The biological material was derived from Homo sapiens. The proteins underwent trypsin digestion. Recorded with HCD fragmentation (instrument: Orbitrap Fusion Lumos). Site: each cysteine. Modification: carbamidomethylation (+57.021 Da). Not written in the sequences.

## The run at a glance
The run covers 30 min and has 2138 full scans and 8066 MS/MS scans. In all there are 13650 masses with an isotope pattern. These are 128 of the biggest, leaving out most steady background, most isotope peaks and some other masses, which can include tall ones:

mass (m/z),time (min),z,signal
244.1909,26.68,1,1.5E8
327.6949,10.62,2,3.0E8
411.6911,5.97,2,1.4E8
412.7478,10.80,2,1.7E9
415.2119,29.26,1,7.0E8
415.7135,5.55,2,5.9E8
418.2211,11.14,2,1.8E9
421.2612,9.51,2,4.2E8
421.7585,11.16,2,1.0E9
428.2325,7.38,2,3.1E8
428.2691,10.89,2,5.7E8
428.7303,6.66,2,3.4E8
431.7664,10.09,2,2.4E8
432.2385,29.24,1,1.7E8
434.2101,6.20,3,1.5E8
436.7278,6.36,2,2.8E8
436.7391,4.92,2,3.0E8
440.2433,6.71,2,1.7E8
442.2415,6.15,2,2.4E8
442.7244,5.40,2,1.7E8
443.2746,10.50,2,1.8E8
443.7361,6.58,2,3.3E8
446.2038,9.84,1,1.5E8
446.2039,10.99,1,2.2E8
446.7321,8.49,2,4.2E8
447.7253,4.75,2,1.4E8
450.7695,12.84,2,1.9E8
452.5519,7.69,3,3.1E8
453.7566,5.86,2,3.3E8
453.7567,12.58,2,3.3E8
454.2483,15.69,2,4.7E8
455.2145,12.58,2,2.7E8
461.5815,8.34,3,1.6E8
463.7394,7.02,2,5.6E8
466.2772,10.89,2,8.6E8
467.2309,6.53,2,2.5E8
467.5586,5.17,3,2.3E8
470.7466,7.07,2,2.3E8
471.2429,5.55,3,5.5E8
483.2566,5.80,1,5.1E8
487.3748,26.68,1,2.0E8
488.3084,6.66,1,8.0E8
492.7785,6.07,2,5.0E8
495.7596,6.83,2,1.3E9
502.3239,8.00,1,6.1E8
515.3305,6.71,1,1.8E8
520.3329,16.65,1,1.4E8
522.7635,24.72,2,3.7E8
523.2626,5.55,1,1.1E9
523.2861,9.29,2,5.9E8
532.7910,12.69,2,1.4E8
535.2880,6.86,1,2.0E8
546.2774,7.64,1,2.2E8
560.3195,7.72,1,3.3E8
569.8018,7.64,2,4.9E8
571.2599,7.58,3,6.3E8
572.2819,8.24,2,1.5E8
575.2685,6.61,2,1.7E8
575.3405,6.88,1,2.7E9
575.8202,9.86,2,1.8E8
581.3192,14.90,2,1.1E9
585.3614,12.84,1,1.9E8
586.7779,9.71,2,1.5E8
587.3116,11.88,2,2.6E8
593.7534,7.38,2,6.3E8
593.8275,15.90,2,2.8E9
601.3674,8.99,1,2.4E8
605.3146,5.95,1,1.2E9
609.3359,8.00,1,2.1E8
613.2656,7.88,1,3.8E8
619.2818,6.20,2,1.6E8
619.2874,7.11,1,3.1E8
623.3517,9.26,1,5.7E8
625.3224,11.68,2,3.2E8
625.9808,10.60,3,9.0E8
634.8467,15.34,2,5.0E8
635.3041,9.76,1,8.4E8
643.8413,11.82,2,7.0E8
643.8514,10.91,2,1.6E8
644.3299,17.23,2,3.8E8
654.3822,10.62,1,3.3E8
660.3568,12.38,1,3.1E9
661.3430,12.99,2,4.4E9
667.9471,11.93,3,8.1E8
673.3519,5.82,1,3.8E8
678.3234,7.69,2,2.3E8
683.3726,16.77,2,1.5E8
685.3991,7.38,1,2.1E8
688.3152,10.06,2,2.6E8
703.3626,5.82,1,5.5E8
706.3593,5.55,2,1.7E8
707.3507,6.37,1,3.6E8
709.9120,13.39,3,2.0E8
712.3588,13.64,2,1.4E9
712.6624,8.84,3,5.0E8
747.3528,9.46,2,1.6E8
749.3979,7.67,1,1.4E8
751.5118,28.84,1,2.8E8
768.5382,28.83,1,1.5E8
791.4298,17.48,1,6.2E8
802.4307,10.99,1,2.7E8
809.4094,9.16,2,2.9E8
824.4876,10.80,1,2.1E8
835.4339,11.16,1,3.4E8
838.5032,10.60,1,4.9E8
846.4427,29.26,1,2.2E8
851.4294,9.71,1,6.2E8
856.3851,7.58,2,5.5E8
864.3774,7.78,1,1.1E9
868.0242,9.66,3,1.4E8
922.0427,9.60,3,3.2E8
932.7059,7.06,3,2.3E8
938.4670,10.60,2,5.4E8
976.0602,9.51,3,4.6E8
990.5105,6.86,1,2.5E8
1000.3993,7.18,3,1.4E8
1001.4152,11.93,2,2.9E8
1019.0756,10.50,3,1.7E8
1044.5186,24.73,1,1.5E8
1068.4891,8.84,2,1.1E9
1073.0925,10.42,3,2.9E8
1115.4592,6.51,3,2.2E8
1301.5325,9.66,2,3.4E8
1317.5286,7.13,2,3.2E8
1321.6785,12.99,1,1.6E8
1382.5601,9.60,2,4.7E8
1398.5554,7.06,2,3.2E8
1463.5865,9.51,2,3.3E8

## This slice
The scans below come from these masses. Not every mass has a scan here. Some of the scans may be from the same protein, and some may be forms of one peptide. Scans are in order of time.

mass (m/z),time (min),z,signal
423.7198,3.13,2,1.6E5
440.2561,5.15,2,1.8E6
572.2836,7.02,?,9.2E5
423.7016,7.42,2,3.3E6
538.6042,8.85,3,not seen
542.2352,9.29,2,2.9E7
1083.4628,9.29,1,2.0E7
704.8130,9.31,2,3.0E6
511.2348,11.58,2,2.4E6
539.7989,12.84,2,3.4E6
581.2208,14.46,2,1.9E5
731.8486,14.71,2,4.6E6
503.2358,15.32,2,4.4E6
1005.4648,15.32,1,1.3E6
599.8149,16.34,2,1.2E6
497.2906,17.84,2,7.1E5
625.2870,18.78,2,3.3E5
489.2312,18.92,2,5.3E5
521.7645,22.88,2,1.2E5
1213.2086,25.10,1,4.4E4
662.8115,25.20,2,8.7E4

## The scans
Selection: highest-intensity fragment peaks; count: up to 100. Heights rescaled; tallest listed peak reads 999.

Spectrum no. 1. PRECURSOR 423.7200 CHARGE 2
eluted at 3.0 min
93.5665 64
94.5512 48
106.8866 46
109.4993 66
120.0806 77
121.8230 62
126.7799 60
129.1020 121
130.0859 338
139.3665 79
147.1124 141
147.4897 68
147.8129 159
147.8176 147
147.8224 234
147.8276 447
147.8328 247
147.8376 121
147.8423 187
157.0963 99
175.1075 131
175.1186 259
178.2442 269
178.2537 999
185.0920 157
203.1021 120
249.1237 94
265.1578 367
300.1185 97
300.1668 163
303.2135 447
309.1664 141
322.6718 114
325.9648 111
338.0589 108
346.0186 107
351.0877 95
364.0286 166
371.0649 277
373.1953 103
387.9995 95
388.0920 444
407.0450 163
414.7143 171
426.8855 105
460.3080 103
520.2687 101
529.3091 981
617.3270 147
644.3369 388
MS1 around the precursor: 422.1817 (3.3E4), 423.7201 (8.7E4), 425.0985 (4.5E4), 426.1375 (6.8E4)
Proposed sequence: TTDPEKR (98%)
Labelled peaks:
| m/z | ion |
|---|---|
| 529.3091 | y4 |
| 303.2135 | y2 |
| 644.3369 | y5 |
| 265.1578 | y4++ |
| 175.1186 | y1 |
| 414.7143 | p-H2O++ |
| 185.0920 | b2-H2O |
| 175.1075 | a2 |
| 203.1021 | b2 |
| 322.6718 | y5++ |
| 373.1953 | y6++ |
| 300.1185 | b3-H2O |

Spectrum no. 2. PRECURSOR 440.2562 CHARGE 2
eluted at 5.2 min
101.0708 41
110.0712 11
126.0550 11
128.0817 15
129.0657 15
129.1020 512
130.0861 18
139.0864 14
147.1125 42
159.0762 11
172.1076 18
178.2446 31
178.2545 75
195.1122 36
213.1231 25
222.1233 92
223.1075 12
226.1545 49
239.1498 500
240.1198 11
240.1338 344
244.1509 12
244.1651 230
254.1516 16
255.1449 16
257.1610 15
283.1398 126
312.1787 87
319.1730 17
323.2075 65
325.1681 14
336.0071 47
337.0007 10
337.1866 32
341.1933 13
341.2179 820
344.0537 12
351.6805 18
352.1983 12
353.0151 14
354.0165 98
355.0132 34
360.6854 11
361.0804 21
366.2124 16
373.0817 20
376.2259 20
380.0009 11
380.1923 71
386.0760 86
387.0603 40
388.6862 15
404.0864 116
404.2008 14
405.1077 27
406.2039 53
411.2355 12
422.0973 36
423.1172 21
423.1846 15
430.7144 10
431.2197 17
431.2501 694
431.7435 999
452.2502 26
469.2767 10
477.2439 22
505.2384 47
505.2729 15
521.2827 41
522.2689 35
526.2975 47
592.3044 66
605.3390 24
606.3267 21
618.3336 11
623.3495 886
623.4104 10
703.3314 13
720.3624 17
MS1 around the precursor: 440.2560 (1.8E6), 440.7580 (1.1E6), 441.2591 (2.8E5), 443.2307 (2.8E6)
Proposed sequence: QKPGQPPK (99%)
Labelled peaks:
| m/z | ion |
|---|---|
| 431.7435 | p-NH3++ |
| 623.3495 | y6 |
| 341.2179 | y3 |
| 431.2501 | p-H2O++ |
| 129.1020 | y1-H2O |
| 239.1498 | b2-H2O |
| 240.1338 | b2-NH3 |
| 244.1651 | y2 |
| 283.1398 | int(PGQ) |
| 312.1787 | y6++ |
| 380.1923 | int(PGQP) |
| 323.2075 | y3-H2O |
| 226.1545 | y2-H2O |
| 526.2975 | y5 |
| 147.1125 | y1 |
| 101.0708 | a1 |
| 521.2827 | b5-H2O |
| 195.1122 | int(PP) |
| 522.2689 | b5-NH3 |
| 337.1866 | b3-NH3 |
| 452.2502 | y4-NH3 |
| 477.2439 | int(PGQPP) |
| 606.3267 | y6-NH3 |
| 376.2259 | y7++ |
| 130.0861 | y1-NH3 |
| 257.1610 | b2 |
| 411.2355 | b4 |
| 618.3336 | b6-H2O |
| 469.2767 | y4 |

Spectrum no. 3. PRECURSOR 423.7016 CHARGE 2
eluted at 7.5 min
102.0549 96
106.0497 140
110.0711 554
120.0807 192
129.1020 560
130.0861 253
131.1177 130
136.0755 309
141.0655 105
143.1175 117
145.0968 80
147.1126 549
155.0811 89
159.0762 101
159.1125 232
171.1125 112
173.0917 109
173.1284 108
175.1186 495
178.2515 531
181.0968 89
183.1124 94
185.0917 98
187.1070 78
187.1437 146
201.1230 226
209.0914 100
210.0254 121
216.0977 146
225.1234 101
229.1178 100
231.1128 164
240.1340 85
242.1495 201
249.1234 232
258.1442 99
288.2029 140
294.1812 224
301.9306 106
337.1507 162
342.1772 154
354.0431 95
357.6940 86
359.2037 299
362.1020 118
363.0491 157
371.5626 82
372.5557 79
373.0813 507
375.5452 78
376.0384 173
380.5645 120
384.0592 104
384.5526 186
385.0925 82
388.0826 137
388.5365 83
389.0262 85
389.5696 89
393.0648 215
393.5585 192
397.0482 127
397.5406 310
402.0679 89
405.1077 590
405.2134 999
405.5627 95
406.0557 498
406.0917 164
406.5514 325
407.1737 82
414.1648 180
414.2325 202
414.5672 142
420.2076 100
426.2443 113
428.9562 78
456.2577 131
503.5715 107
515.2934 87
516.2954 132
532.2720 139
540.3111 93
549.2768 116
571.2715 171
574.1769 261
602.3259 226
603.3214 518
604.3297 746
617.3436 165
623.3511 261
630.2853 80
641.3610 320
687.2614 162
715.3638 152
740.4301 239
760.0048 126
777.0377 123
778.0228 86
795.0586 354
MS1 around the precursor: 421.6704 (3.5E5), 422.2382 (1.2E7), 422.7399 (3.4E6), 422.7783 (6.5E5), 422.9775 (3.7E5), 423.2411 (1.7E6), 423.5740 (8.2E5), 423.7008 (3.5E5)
Proposed sequence: NEADELR (35%)
Labelled peaks:
| m/z | ion |
|---|---|
| 603.3214 | y5 |
| 175.1186 | y1 |
| 216.0977 | a2 |
| 288.2029 | y2 |
| 532.2720 | y4 |
| 102.0549 | E immonium |

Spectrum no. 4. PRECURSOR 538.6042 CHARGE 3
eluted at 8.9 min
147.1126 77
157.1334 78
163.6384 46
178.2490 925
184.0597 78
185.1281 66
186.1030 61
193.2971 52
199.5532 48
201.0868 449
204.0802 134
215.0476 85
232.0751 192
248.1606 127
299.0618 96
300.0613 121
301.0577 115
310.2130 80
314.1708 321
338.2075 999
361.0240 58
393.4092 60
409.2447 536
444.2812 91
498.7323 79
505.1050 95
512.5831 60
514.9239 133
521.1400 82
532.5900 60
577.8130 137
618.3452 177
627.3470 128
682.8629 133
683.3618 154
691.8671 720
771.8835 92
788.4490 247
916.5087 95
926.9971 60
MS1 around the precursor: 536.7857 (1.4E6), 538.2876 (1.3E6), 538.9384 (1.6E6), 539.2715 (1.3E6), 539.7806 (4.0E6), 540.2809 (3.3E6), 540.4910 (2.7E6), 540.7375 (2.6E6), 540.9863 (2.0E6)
Proposed sequence: ACEVTHQGLSSPVTK (99%)
Labelled peaks:
| m/z | ion |
|---|---|
| 691.8671 | y13++ |
| 788.4490 | y8 |
| 232.0751 | b2 |
| 618.3452 | y6 |
| 683.3618 | y13-H2O++ isotope |
| 577.8130 | y11++ |
| 204.0802 | a2 |
| 682.8629 | y13-H2O++ |
| 514.9239 | y14+++ |
| 627.3470 | y12++ |
| 248.1606 | y2 |
| 916.5087 | y9 |
| 771.8835 | y14++ |
| 444.2812 | y4 |
| 498.7323 | b9++ |
| 147.1126 | y1 |

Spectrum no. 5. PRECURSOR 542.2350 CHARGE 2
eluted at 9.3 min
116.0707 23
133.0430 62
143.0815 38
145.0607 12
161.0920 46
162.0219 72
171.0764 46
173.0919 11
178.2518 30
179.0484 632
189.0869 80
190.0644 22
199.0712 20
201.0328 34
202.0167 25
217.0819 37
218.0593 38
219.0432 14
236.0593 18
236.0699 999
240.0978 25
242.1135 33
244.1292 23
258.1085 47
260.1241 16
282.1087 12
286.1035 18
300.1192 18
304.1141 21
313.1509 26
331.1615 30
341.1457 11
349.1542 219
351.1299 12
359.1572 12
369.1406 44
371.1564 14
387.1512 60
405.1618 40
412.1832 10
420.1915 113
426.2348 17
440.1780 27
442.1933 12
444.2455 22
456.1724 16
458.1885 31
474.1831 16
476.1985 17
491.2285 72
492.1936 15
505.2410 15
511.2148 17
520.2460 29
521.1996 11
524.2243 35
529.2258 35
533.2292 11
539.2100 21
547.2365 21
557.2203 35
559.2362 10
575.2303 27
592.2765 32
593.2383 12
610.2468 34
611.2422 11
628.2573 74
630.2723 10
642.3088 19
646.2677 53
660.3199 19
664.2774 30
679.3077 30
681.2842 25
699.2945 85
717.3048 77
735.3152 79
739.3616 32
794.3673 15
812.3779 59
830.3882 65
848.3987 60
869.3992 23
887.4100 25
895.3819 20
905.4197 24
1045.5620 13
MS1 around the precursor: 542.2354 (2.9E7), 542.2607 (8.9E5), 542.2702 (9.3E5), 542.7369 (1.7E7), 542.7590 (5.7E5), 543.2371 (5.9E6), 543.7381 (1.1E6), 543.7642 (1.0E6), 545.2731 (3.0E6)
Proposed sequence: STSESTAALGC (99%)
Labelled peaks:
| m/z | ion |
|---|---|
| 236.0699 | y2 |
| 179.0484 | y1 |
| 349.1542 | y3 |
| 420.1915 | y4 |
| 189.0869 | b2 |
| 735.3152 | b8 |
| 717.3048 | b8-H2O |
| 491.2285 | y5 |
| 830.3882 | b9-H2O |
| 133.0430 | C(cam) immonium |
| 387.1512 | b4-H2O |
| 848.3987 | b9 |
| 646.2677 | b7-H2O |
| 258.1085 | b3-H2O |
| 161.0920 | a2 |
| 171.0764 | b2-H2O |
| 405.1618 | b4 |
| 218.0593 | y2-H2O |
| 143.0815 | int(AA) |
| 217.0819 | int(SE) |
| 242.1135 | int(STA-H2O) |
| 592.2765 | y6 |
| 679.3077 | y7 |
| 331.1615 | int(STAA) |
| 664.2774 | b7 |
| 575.2303 | b6-H2O |
| 887.4100 | b10-H2O |
| 905.4197 | b10 |
| 244.1292 | int(TAA) |
| 304.1141 | int(SES) |
| 199.0712 | int(SE-H2O) |
| 895.3819 | y9 |
| 286.1035 | int(SES-H2O) |
| 260.1241 | int(STA) |
| 474.1831 | b5-H2O |
| 492.1936 | b5 |
| 593.2383 | b6 |
| 533.2292 | p-H2O++ |
| 173.0919 | int(TA) |

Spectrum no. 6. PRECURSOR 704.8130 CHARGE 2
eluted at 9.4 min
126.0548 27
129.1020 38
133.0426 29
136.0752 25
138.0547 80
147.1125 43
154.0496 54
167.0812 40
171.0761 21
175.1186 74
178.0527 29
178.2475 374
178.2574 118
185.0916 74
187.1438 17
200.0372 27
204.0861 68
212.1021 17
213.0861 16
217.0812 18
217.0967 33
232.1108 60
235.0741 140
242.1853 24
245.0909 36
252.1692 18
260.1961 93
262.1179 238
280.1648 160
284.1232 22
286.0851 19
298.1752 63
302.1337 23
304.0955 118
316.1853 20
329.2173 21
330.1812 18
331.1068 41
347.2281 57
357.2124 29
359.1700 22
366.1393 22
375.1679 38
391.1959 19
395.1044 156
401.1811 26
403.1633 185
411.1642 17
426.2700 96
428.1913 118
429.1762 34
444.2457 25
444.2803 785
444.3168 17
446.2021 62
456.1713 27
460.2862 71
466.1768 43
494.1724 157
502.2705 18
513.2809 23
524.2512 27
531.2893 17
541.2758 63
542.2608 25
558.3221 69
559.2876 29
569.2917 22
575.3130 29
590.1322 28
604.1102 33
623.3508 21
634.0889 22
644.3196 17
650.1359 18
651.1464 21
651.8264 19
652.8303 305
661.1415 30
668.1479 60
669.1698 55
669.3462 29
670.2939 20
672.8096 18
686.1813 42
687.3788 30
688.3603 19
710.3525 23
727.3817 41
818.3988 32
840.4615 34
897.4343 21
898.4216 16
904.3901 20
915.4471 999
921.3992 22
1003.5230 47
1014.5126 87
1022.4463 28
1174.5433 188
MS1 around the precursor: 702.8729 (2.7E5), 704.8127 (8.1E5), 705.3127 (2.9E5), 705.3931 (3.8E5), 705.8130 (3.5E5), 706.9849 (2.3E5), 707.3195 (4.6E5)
Proposed sequence: SM(ox)CVPDQDTAIR (99%)
Labelled peaks:
| m/z | ion |
|---|---|
| 915.4471 | y8 |
| 1174.5433 | y10 |
| 494.1724 | b4 |
| 395.1044 | b3 |
| 235.0741 | b2 |
| 1014.5126 | y9 |
| 175.1186 | y1 |
| 460.2862 | y4 |
| 466.1768 | a4 |
| 331.1068 | b3-CH4SO |
| 818.3988 | y7 |
| 133.0426 | C(cam) immonium |
| 575.3130 | y5 |
| 456.1713 | int(PDQD) |
| 897.4343 | y8-H2O |
| 171.0761 | b2-CH4SO |
| 672.8096 | p-CH4SO++ |
| 898.4216 | y8-NH3 |

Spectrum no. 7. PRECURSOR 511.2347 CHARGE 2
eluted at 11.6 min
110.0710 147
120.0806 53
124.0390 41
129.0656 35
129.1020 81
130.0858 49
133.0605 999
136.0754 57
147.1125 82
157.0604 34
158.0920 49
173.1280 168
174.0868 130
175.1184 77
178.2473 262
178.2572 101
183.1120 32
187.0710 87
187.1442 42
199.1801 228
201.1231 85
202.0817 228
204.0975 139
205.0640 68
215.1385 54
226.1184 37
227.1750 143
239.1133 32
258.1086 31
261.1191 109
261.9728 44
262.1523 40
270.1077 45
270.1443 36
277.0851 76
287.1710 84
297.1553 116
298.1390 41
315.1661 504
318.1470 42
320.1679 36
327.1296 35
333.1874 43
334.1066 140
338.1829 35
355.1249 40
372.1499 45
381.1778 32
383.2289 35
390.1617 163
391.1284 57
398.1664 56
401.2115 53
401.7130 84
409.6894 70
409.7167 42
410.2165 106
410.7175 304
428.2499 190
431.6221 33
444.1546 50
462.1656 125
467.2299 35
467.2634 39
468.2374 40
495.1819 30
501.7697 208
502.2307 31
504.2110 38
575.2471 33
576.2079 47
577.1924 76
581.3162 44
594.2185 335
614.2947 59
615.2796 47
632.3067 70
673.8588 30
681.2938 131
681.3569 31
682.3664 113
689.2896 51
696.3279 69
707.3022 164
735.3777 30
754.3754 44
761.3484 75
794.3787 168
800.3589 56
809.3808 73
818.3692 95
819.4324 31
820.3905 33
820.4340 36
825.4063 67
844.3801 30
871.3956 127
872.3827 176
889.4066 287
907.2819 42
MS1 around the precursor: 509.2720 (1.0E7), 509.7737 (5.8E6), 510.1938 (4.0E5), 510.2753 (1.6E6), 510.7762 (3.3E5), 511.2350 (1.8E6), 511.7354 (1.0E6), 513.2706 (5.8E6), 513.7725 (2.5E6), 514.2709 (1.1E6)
Proposed sequence: NSLLGM(ox)EGAN (99%)
Labelled peaks:
| m/z | ion |
|---|---|
| 133.0605 | y1 |
| 315.1661 | b3 |
| 594.2185 | y6 |
| 889.4066 | b9 |
| 202.0817 | b2 |
| 199.1801 | int(LL-CO) |
| 428.2499 | b4 |
| 872.3827 | b9-NH3 |
| 173.1280 | int(SL-CO) |
| 707.3022 | y7 |
| 390.1617 | y4 |
| 227.1750 | int(LL) |
| 334.1066 | int(GM(ox)E) |
| 204.0975 | y2 |
| 174.0868 | a2 |
| 871.3956 | b9-H2O |
| 297.1553 | b3-H2O |
| 261.1191 | y3 |
| 818.3692 | b8 |
| 187.0710 | y2-NH3 |
| 201.1231 | int(SL) |
| 287.1710 | a3 |
| 277.0851 | int(M(ox)E) |
| 577.1924 | y6-NH3 |
| 761.3484 | b7 |
| 632.3067 | b6 |
| 205.0640 | int(GM(ox)) |
| 825.4063 | b9-CH4SO |
| 614.2947 | b6-H2O |
| 391.1284 | int(GM(ox)EG) |
| 800.3589 | b8-H2O |
| 689.2896 | y7-H2O |
| 615.2796 | b6-NH3 |
| 576.2079 | y6-H2O |
| 372.1499 | y4-H2O |
| 754.3754 | b8-CH4SO |
| 318.1470 | int(LGM(ox)) |
| 298.1390 | b3-NH3 |
| 467.2634 | b5-H2O |
| 129.0656 | int(GA) |
| 820.3905 | y8 |
| 183.1120 | int(SL-H2O) |
| 258.1086 | int(EGA) |
| 502.2307 | p-H2O++ |

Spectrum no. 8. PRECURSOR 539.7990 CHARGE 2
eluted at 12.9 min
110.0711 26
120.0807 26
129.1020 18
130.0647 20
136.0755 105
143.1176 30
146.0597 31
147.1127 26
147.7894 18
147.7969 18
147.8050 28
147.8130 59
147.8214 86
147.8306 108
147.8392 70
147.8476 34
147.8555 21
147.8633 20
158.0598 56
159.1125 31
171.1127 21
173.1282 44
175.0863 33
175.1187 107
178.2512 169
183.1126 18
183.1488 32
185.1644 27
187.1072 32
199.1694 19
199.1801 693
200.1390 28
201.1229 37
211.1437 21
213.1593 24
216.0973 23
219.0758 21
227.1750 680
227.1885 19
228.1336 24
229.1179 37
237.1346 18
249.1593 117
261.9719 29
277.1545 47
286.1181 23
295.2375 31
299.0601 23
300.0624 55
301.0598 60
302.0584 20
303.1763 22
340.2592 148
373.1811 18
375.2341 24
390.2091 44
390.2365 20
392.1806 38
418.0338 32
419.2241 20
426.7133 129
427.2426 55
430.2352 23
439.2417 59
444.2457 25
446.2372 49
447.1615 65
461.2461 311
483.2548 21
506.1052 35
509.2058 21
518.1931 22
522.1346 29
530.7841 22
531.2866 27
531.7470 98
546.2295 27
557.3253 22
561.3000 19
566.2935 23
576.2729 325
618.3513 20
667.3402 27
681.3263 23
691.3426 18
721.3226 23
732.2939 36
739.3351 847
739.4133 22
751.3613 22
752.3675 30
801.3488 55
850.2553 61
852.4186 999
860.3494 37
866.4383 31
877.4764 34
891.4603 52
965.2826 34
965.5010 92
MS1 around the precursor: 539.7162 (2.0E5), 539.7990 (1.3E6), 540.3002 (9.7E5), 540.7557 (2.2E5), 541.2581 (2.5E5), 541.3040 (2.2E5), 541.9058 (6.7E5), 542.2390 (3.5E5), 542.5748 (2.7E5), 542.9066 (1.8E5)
Proposed sequence: LLIYDASNR(me) (45%)
Labelled peaks:
| m/z | ion |
|---|---|
| 852.4186 | y7 |
| 739.3351 | y6 |
| 199.1801 | a2 |
| 227.1750 | b2 |
| 576.2729 | y5 |
| 461.2461 | y4 |
| 340.2592 | b3 |
| 426.7133 | y7++ |
| 249.1593 | int(IY-CO) |
| 136.0755 | Y immonium |
| 965.5010 | y8 |
| 277.1545 | int(IY) |
| 390.2091 | y3 |
| 392.1806 | int(IYD) |
| 531.2866 | p-NH3++ |
| 721.3226 | y6-H2O |
| 303.1763 | y2 |
| 483.2548 | y8++ |
| 390.2365 | int(LIY) |
| 618.3513 | b5 |
| 373.1811 | y3-NH3 |

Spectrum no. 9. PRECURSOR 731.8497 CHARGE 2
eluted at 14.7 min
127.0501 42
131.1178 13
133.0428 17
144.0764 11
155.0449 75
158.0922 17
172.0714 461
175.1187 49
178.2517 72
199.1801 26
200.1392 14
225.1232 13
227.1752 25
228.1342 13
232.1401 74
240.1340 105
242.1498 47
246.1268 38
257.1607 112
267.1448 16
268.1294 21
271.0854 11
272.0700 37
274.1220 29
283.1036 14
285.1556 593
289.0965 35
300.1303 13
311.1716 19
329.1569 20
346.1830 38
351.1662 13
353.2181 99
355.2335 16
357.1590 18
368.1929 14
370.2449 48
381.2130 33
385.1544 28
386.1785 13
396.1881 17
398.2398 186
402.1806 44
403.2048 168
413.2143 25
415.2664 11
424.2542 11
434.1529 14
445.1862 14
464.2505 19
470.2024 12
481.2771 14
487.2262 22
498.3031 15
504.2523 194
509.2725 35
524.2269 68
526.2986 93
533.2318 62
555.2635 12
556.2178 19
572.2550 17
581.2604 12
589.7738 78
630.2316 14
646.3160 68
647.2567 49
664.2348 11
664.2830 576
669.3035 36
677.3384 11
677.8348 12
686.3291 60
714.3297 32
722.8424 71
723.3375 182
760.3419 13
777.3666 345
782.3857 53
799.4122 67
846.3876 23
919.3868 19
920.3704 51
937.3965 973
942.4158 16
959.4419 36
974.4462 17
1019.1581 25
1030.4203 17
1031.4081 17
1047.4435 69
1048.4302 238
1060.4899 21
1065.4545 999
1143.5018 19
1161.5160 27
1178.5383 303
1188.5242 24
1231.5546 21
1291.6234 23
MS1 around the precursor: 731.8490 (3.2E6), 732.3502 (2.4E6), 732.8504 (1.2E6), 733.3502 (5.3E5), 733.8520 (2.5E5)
Proposed sequence: GNLLQCICTGNGR (99%)
Labelled peaks:
| m/z | ion |
|---|---|
| 1065.4545 | y9 |
| 937.3965 | y8 |
| 285.1556 | b3 |
| 664.2830 | y6 |
| 172.0714 | b2 |
| 777.3666 | y7 |
| 1178.5383 | y10 |
| 1048.4302 | y9-NH3 |
| 504.2523 | y5 |
| 398.2398 | b4 |
| 723.3375 | p-NH3++ |
| 403.2048 | y4 |
| 257.1607 | a3 |
| 526.2986 | b5 |
| 589.7738 | y10++ |
| 155.0449 | b2-NH3 |
| 232.1401 | y2 |
| 722.8424 | p-H2O++ |
| 1047.4435 | y9-H2O |
| 646.3160 | y11++ |
| 524.2269 | y9-H2O++ |
| 799.4122 | b7 |
| 533.2318 | y9++ |
| 686.3291 | b6 |
| 782.3857 | b7-NH3 |
| 920.3704 | y8-NH3 |
| 175.1187 | y1 |
| 647.2567 | y6-NH3 |
| 370.2449 | a4 |
| 242.1498 | int(LQ) |
| 402.1806 | int(LQC) |
| 246.1268 | int(CI-CO) |
| 346.1830 | y3 |
| 669.3035 | b6-NH3 |
| 959.4419 | b8 |
| 289.0965 | int(QC) |
| 509.2725 | b5-NH3 |
| 381.2130 | b4-NH3 |
| 274.1220 | int(CI) |
| 1161.5160 | y10-NH3 |
| 199.1801 | int(LL-CO) |
| 227.1752 | int(LL) |
| 1291.6234 | y11 |
| 487.2262 | y5-NH3 |
| 1060.4899 | b9 |
| 268.1294 | b3-NH3 |
| 1231.5546 | b11 |
| 329.1569 | y3-NH3 |
| 919.3868 | y8-H2O |
| 158.0922 | y1-NH3 |
| 133.0428 | C(cam) immonium |
| 355.2335 | int(LLQ) |
| 267.1448 | b3-H2O |
| 942.4158 | b8-NH3 |
| 498.3031 | a5 |
| 434.1529 | int(CIC) |
| 200.1392 | int(NL-CO) |
| 760.3419 | y7-NH3 |
| 386.1785 | y4-NH3 |
| 228.1342 | int(NL) |
| 581.2604 | y10-NH3++ |
| 144.0764 | a2 |

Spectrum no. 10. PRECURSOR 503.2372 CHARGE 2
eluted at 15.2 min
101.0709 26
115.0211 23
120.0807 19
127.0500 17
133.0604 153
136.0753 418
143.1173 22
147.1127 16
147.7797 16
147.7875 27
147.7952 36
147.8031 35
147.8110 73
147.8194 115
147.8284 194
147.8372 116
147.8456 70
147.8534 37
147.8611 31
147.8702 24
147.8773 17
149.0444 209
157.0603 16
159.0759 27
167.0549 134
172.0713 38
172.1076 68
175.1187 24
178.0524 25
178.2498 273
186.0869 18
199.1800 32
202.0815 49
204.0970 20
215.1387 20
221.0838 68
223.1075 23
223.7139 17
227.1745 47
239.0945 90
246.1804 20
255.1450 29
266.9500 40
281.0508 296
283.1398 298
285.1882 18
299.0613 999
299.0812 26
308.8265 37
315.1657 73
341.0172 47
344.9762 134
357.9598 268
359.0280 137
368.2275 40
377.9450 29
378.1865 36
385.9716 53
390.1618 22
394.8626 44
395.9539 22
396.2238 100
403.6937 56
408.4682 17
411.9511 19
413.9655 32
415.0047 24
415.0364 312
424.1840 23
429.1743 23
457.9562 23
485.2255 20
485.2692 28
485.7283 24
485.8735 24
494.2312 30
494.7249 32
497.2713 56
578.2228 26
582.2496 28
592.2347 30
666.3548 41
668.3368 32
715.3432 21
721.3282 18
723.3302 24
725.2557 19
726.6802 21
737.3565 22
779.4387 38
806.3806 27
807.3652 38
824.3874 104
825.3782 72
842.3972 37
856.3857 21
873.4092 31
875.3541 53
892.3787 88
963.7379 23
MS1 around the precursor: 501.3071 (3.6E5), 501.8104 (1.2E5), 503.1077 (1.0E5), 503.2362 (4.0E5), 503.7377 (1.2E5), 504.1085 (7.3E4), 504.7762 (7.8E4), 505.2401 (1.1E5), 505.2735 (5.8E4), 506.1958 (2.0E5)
Against scan 7, the neutral mass is about 16.00 Da lighter. Shared peaks include scan 7's b2, b3, y1, y2 and y4. Shifted by that mass: that scan's b9 to 873.4092, y6 to 578.2228.
Proposed sequence: NSLLGMEGAN (85%)
Labelled peaks:
| m/z | ion |
|---|---|
| 133.0604 | y1 |
| 315.1657 | b3 |
| 202.0815 | b2 |
| 494.7249 | p-NH3++ |
| 873.4092 | b9 |
| 494.2312 | p-H2O++ |
| 485.2692 | b5 |
| 578.2228 | y6 |
| 390.1618 | y4 |
| 856.3857 | b9-NH3 |
| 204.0970 | y2 |
| 186.0869 | y2-H2O |

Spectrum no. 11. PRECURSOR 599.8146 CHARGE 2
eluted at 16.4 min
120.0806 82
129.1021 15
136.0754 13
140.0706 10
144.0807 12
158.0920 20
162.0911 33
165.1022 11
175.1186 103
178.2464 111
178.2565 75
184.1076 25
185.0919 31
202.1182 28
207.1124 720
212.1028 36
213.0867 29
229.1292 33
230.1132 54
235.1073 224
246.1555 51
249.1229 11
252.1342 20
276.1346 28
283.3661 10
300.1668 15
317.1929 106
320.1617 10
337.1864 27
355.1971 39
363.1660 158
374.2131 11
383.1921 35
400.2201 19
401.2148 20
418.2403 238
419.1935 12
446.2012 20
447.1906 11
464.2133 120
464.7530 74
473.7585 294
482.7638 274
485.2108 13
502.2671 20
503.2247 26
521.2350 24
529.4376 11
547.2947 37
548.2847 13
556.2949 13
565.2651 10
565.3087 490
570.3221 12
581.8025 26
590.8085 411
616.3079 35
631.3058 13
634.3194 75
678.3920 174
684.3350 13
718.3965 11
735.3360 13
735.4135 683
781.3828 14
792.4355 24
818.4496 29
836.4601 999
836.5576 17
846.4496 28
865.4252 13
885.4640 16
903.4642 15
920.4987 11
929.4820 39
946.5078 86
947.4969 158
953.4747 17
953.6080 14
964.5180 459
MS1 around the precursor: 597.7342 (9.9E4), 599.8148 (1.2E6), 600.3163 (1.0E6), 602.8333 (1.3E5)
Proposed sequence: SFQTGLFTAAR (99%)
Labelled peaks:
| m/z | ion |
|---|---|
| 836.4601 | y8 |
| 207.1124 | a2 |
| 735.4135 | y7 |
| 565.3087 | y5 |
| 964.5180 | y9 |
| 590.8085 | p-H2O++ |
| 473.7585 | y9-H2O++ |
| 482.7638 | y9++ |
| 418.2403 | y4 |
| 235.1073 | b2 |
| 678.3920 | y6 |
| 947.4969 | y9-NH3 |
| 363.1660 | b3 |
| 464.2133 | b4 |
| 317.1929 | y3 |
| 175.1186 | y1 |
| 946.5078 | y9-H2O |
| 120.0806 | F immonium |
| 634.3194 | b6 |
| 230.1132 | int(QT) |
| 246.1555 | y2 |
| 547.2947 | y5-H2O |
| 212.1028 | int(QT-H2O) |
| 616.3079 | b6-H2O |
| 229.1292 | y2-NH3 |
| 818.4496 | y8-H2O |
| 276.1346 | int(FQ) |
| 202.1182 | int(QT-CO) |
| 503.2247 | b5-H2O |
| 521.2350 | b5 |
| 158.0920 | y1-NH3 |
| 401.2148 | y4-NH3 |
| 446.2012 | b4-H2O |
| 400.2201 | int(QTGL) |
| 953.4747 | b9 |
| 300.1668 | y3-NH3 |
| 781.3828 | b7 |
| 556.2949 | y10++ |
| 548.2847 | y5-NH3 |
| 249.1229 | int(FT) |
| 447.1906 | b4-NH3 |
| 320.1617 | int(FTA) |

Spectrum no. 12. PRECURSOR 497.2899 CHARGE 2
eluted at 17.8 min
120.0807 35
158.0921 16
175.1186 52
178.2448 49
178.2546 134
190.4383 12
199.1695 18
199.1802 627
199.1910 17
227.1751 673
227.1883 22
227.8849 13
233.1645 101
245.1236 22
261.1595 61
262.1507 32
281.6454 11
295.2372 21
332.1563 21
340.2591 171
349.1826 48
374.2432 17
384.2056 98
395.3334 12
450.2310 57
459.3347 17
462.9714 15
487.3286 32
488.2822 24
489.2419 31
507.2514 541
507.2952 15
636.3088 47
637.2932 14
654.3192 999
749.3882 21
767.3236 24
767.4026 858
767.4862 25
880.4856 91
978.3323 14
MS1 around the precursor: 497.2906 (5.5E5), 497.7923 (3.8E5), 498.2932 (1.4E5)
Proposed sequence: not identified

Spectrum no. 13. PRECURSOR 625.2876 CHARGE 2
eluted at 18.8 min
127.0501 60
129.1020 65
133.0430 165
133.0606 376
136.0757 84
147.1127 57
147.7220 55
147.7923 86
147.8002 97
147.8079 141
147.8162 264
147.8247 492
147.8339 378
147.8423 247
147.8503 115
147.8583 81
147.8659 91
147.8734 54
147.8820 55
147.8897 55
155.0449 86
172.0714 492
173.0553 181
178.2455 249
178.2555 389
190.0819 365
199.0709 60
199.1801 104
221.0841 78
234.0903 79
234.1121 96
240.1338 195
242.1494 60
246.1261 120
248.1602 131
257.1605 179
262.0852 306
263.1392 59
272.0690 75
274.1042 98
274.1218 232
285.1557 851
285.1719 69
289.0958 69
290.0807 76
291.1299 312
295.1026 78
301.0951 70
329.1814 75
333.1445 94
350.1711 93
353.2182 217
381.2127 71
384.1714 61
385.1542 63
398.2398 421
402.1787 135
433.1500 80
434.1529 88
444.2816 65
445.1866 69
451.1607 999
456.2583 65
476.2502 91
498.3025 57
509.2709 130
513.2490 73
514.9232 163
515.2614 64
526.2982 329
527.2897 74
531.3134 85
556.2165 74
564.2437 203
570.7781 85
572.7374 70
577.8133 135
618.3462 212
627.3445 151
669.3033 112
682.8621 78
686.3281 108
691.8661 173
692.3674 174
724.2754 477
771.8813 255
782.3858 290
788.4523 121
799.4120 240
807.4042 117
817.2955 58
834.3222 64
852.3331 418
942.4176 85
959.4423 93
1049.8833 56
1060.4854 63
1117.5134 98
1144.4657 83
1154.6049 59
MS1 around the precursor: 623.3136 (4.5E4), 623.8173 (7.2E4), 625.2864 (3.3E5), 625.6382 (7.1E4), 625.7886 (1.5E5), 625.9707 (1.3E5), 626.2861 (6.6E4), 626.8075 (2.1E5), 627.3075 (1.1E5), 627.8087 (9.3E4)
Against scan 9, this peptide measures about 213.12 Da lighter. Shared peaks include scan 9's b2, b3, b4, b5, b6, b7, b8 and b9. Moved by the same mass: scan 9's y3 to 133.0606 (y1 here), y4 to 190.0819 (y2 here), y5 to 291.1299 (y3 here), y6 to 451.1607 (y4 here), y7 to 564.2437 (y5 here).
Proposed sequence: GNLLQCICTGN (99%)
Labelled peaks:
| m/z | ion |
|---|---|
| 451.1607 | y4 |
| 285.1557 | b3 |
| 172.0714 | b2 |
| 724.2754 | y6 |
| 398.2398 | b4 |
| 852.3331 | y7 |
| 133.0606 | y1 |
| 190.0819 | y2 |
| 526.2982 | b5 |
| 291.1299 | y3 |
| 262.0852 | int(CT) |
| 782.3858 | b7-NH3 |
| 799.4120 | b7 |
| 274.1218 | int(CI) |
| 564.2437 | y5 |
| 173.0553 | y2-NH3 |
| 257.1605 | a3 |
| 133.0430 | C(cam) immonium |
| 402.1787 | int(LQC) |
| 509.2709 | b5-NH3 |
| 246.1261 | int(CI-CO) |
| 669.3033 | b6-NH3 |
| 686.3281 | b6 |
| 274.1042 | y3-NH3 |
| 1117.5134 | b10 |
| 959.4423 | b8 |
| 434.1529 | int(CIC) |
| 155.0449 | b2-NH3 |
| 942.4176 | b8-NH3 |
| 433.1500 | y4-H2O |
| 234.0903 | int(CT-CO) |
| 381.2127 | b4-NH3 |
| 289.0958 | int(QC) |
| 515.2614 | int(LLQC) |
| 834.3222 | y7-H2O |
| 1060.4854 | b9 |
| 242.1494 | int(LQ) |
| 498.3025 | a5 |

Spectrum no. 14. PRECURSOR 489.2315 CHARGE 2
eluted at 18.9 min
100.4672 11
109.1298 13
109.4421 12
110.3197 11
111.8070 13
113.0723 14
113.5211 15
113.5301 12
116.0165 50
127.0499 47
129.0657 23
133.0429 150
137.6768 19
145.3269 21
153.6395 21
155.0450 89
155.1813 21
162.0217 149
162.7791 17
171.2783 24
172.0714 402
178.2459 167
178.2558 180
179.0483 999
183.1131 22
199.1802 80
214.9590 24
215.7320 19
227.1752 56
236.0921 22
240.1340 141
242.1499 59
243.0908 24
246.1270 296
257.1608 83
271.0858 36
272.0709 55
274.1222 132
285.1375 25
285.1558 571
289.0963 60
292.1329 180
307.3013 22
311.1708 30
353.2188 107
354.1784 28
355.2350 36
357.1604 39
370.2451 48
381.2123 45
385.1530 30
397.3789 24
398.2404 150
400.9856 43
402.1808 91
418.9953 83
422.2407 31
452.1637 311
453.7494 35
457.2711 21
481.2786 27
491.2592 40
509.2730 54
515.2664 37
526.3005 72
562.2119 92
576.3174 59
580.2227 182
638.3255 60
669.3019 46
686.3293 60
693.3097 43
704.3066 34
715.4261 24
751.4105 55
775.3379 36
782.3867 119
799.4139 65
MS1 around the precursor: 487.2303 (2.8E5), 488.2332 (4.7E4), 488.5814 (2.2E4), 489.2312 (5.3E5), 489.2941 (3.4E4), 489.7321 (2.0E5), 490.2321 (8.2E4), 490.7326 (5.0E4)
Against scan 13, this peptide measures about 272.11 Da lighter. The peaks in common include scan 13's b2, b3, b4, b5, b6 and b7. Shifted by that mass: scan 13's y4 to 179.0483 (y1 here), y5 to 292.1329 (y2 here), y6 to 452.1637 (y3 here), y7 to 580.2227 (y4 here).
Proposed sequence: GNLLQCIC (99%)
Labelled peaks:
| m/z | ion |
|---|---|
| 179.0483 | y1 |
| 285.1558 | b3 |
| 172.0714 | b2 |
| 452.1637 | y3 |
| 580.2227 | y4 |
| 292.1329 | y2 |
| 398.2404 | b4 |
| 133.0429 | C(cam) immonium |
| 274.1222 | y2-H2O |
| 782.3867 | b7-NH3 |
| 562.2119 | y4-H2O |
| 402.1808 | int(LQC) |
| 155.0450 | b2-NH3 |
| 257.1608 | a3 |
| 199.1802 | int(LL-CO) |
| 526.3005 | b5 |
| 799.4139 | b7 |
| 289.0963 | int(QC) |
| 686.3293 | b6 |
| 242.1499 | int(LQ) |
| 227.1752 | int(LL) |
| 509.2730 | b5-NH3 |
| 370.2451 | a4 |
| 669.3019 | b6-NH3 |
| 381.2123 | b4-NH3 |
| 693.3097 | y5 |
| 515.2664 | int(LLQC) |
| 355.2350 | int(LLQ) |

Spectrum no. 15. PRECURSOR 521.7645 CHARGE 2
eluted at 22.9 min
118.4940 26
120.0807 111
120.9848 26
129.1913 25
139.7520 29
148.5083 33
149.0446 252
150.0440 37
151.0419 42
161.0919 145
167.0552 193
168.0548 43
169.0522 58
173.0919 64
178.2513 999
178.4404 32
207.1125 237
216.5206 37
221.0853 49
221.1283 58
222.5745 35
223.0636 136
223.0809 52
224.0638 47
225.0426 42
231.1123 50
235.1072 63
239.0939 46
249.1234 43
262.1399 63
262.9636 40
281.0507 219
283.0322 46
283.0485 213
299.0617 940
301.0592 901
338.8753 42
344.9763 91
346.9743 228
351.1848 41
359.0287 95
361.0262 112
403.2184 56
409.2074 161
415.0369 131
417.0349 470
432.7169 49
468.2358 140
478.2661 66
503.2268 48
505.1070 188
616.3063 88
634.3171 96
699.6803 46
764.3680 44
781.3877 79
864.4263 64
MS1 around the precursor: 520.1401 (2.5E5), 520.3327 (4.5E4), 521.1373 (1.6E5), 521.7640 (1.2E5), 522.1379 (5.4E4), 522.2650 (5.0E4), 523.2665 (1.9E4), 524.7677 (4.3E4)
Compared with scan 11, the neutral mass is about 156.10 Da lighter. Recurring here: scan 11's b2, b6 and b7. Moved by the same mass: scan 11's y3 to 161.0919 (y2 here), y4 to 262.1399 (y3 here), y5 to 409.2074 (y4 here).
Proposed sequence: SFQTGLFTAA (75%)
Labelled peaks:
| m/z | ion |
|---|---|
| 207.1125 | a2 |
| 409.2074 | y4 |
| 161.0919 | y2 |
| 120.0807 | F immonium |
| 634.3171 | b6 |
| 616.3063 | b6-H2O |
| 781.3877 | b7 |
| 864.4263 | b8-H2O |
| 235.1072 | b2 |
| 262.1399 | y3 |
| 503.2268 | b5-H2O |

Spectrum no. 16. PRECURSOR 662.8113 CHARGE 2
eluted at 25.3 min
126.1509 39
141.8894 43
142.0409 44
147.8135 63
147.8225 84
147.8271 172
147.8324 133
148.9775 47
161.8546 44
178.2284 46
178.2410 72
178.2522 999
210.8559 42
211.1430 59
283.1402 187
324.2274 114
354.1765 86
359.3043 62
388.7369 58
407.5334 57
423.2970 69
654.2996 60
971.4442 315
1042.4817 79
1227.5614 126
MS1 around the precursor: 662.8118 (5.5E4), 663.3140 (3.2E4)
Proposed sequence: PNAGLIM(ox)NYCR (50%)
Labelled peaks:
| m/z | ion |
|---|---|
| 283.1402 | b3 |
| 1227.5614 | y10 |
| 1042.4817 | y8 |
| 654.2996 | p-NH3++ |

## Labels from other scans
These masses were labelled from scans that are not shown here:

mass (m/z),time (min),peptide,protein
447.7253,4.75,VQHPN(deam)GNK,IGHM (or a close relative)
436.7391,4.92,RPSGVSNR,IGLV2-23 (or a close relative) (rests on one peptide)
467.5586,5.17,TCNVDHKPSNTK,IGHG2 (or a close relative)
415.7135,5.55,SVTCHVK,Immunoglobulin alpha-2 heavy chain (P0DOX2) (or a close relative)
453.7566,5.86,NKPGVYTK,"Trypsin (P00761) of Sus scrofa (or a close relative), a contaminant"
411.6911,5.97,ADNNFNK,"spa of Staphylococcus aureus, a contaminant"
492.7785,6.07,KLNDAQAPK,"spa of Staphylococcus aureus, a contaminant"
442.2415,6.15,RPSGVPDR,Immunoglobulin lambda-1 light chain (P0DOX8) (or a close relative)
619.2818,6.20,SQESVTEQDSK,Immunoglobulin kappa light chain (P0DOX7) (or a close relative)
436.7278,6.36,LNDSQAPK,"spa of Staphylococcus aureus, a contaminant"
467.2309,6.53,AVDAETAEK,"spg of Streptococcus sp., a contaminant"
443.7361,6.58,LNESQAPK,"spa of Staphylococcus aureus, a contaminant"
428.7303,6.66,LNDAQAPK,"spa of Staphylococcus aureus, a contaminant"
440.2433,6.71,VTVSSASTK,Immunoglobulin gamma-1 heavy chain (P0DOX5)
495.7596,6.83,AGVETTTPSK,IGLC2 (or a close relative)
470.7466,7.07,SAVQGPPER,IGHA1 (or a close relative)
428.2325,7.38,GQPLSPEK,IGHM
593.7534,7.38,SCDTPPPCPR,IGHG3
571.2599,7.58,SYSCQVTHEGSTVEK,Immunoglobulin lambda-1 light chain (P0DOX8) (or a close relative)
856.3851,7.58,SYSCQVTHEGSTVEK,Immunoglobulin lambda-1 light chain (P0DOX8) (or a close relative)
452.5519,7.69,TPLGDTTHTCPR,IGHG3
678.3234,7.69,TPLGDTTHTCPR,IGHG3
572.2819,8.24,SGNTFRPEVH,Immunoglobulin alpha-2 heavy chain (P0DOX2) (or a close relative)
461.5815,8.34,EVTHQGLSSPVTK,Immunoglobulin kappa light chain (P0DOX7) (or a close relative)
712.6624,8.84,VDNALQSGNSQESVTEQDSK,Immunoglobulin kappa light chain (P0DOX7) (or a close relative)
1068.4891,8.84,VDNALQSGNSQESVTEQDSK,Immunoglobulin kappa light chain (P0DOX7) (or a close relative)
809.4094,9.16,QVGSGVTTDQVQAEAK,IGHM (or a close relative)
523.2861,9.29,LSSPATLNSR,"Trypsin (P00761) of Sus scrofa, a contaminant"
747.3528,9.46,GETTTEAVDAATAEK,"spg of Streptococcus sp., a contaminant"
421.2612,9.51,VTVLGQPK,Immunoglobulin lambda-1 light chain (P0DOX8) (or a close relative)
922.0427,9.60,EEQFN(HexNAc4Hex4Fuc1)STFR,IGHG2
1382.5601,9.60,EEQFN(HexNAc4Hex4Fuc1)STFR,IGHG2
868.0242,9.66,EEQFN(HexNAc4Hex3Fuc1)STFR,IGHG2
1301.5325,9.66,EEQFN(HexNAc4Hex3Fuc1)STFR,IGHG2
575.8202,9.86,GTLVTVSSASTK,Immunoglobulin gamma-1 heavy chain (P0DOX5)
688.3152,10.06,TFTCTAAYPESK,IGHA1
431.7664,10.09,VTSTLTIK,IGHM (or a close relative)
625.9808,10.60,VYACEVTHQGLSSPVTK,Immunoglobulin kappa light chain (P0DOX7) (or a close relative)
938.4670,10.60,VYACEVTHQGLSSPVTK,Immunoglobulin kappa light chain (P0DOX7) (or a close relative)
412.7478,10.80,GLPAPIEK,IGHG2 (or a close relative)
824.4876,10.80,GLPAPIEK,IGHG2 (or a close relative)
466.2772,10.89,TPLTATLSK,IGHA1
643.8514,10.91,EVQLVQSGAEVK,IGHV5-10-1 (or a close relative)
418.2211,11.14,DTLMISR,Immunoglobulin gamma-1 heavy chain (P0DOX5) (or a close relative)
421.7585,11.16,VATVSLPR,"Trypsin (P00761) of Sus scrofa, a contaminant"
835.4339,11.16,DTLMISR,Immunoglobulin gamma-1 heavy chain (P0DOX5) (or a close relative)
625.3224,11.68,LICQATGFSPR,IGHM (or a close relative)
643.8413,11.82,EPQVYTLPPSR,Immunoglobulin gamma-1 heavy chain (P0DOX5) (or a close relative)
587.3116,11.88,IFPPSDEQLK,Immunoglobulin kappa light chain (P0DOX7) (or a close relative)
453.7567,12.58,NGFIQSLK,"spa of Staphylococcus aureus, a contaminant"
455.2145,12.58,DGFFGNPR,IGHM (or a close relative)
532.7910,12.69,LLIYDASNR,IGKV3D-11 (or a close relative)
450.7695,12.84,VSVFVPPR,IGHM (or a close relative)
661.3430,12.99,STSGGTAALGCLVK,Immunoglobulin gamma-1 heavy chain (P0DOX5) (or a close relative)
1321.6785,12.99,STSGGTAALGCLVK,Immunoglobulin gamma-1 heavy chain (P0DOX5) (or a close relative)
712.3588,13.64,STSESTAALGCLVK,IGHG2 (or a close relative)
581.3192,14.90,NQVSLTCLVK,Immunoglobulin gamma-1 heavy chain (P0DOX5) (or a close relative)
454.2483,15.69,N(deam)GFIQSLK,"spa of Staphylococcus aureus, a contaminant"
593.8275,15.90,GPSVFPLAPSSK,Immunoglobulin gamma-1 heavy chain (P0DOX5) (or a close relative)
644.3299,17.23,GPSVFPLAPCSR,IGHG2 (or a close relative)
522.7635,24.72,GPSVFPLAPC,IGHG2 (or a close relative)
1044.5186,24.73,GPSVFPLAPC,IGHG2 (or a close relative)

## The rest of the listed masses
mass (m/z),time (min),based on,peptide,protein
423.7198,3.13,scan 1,TTDPEKR,PLG
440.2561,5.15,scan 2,QKPGQPPK,IGKV4-1
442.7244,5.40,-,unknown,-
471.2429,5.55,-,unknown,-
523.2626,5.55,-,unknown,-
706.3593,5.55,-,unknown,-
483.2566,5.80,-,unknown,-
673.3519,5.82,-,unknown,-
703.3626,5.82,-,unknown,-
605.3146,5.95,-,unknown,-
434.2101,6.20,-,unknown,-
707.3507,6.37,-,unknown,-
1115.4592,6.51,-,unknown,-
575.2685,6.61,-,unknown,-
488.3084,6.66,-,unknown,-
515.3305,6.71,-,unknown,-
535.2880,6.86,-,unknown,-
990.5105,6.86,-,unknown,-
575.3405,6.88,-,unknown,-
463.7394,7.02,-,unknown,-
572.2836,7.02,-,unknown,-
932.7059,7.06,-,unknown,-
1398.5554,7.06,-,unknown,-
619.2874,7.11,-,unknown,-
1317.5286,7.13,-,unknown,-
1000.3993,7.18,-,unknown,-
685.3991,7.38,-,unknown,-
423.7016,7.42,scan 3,NEADELR (only a guess),"APOL1, if the peptide is right"
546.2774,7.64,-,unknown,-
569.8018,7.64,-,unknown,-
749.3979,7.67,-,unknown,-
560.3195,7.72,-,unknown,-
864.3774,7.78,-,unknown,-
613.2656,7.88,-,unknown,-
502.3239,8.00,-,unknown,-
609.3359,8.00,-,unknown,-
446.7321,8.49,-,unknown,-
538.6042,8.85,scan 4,ACEVTHQGLSSPVTK,Immunoglobulin kappa light chain (P0DOX7) (or a close relative)
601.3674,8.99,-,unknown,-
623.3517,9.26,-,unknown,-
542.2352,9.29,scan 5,STSESTAALGC,IGHG2 (or a close relative)
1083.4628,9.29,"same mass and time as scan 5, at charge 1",STSESTAALGC,IGHG2 (or a close relative)
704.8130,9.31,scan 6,SM(ox)CVPDQDTAIR,IGHM (or a close relative)
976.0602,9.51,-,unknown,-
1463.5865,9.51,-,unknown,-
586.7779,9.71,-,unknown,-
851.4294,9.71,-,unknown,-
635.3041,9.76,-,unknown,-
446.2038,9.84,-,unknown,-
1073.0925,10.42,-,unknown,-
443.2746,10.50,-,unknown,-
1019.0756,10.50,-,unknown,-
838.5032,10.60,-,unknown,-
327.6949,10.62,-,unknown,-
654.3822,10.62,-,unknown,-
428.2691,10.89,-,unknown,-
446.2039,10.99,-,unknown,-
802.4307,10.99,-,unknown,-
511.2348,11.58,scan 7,NSLLGM(ox)EGAN,C1QB
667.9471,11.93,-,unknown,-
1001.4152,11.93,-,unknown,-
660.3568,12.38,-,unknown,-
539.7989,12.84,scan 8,LLIYDASNR(me) (only a guess),"IGKV3D-11 (or a close relative), if the peptide is right"
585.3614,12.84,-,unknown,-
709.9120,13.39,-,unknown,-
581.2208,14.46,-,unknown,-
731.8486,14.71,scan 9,GNLLQCICTGNGR,FN1
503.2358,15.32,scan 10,NSLLGMEGAN,C1QB
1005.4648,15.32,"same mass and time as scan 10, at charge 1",NSLLGMEGAN,C1QB
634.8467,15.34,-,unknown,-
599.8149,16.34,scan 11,SFQTGLFTAAR,PROS1
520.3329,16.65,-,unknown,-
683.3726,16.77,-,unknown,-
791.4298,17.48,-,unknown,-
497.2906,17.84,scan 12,unknown,-
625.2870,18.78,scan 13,GNLLQCICTGN,FN1
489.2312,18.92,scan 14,GNLLQCIC,FN1
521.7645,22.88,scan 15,SFQTGLFTAA (uncertain),"PROS1, if the peptide is right"
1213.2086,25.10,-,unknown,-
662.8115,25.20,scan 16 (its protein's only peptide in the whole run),PNAGLIM(ox)NYCR (uncertain),"LPA, if the peptide is right (rests on one peptide)"
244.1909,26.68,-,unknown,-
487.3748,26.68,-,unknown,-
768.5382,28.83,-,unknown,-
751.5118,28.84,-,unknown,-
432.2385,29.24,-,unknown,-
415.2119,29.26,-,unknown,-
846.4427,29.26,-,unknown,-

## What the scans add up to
- Scans 9, 13 and 14: 3 peptides of Fibronectin (FN1, P02751). These scans cover residues 253-265 of its 2477 residues.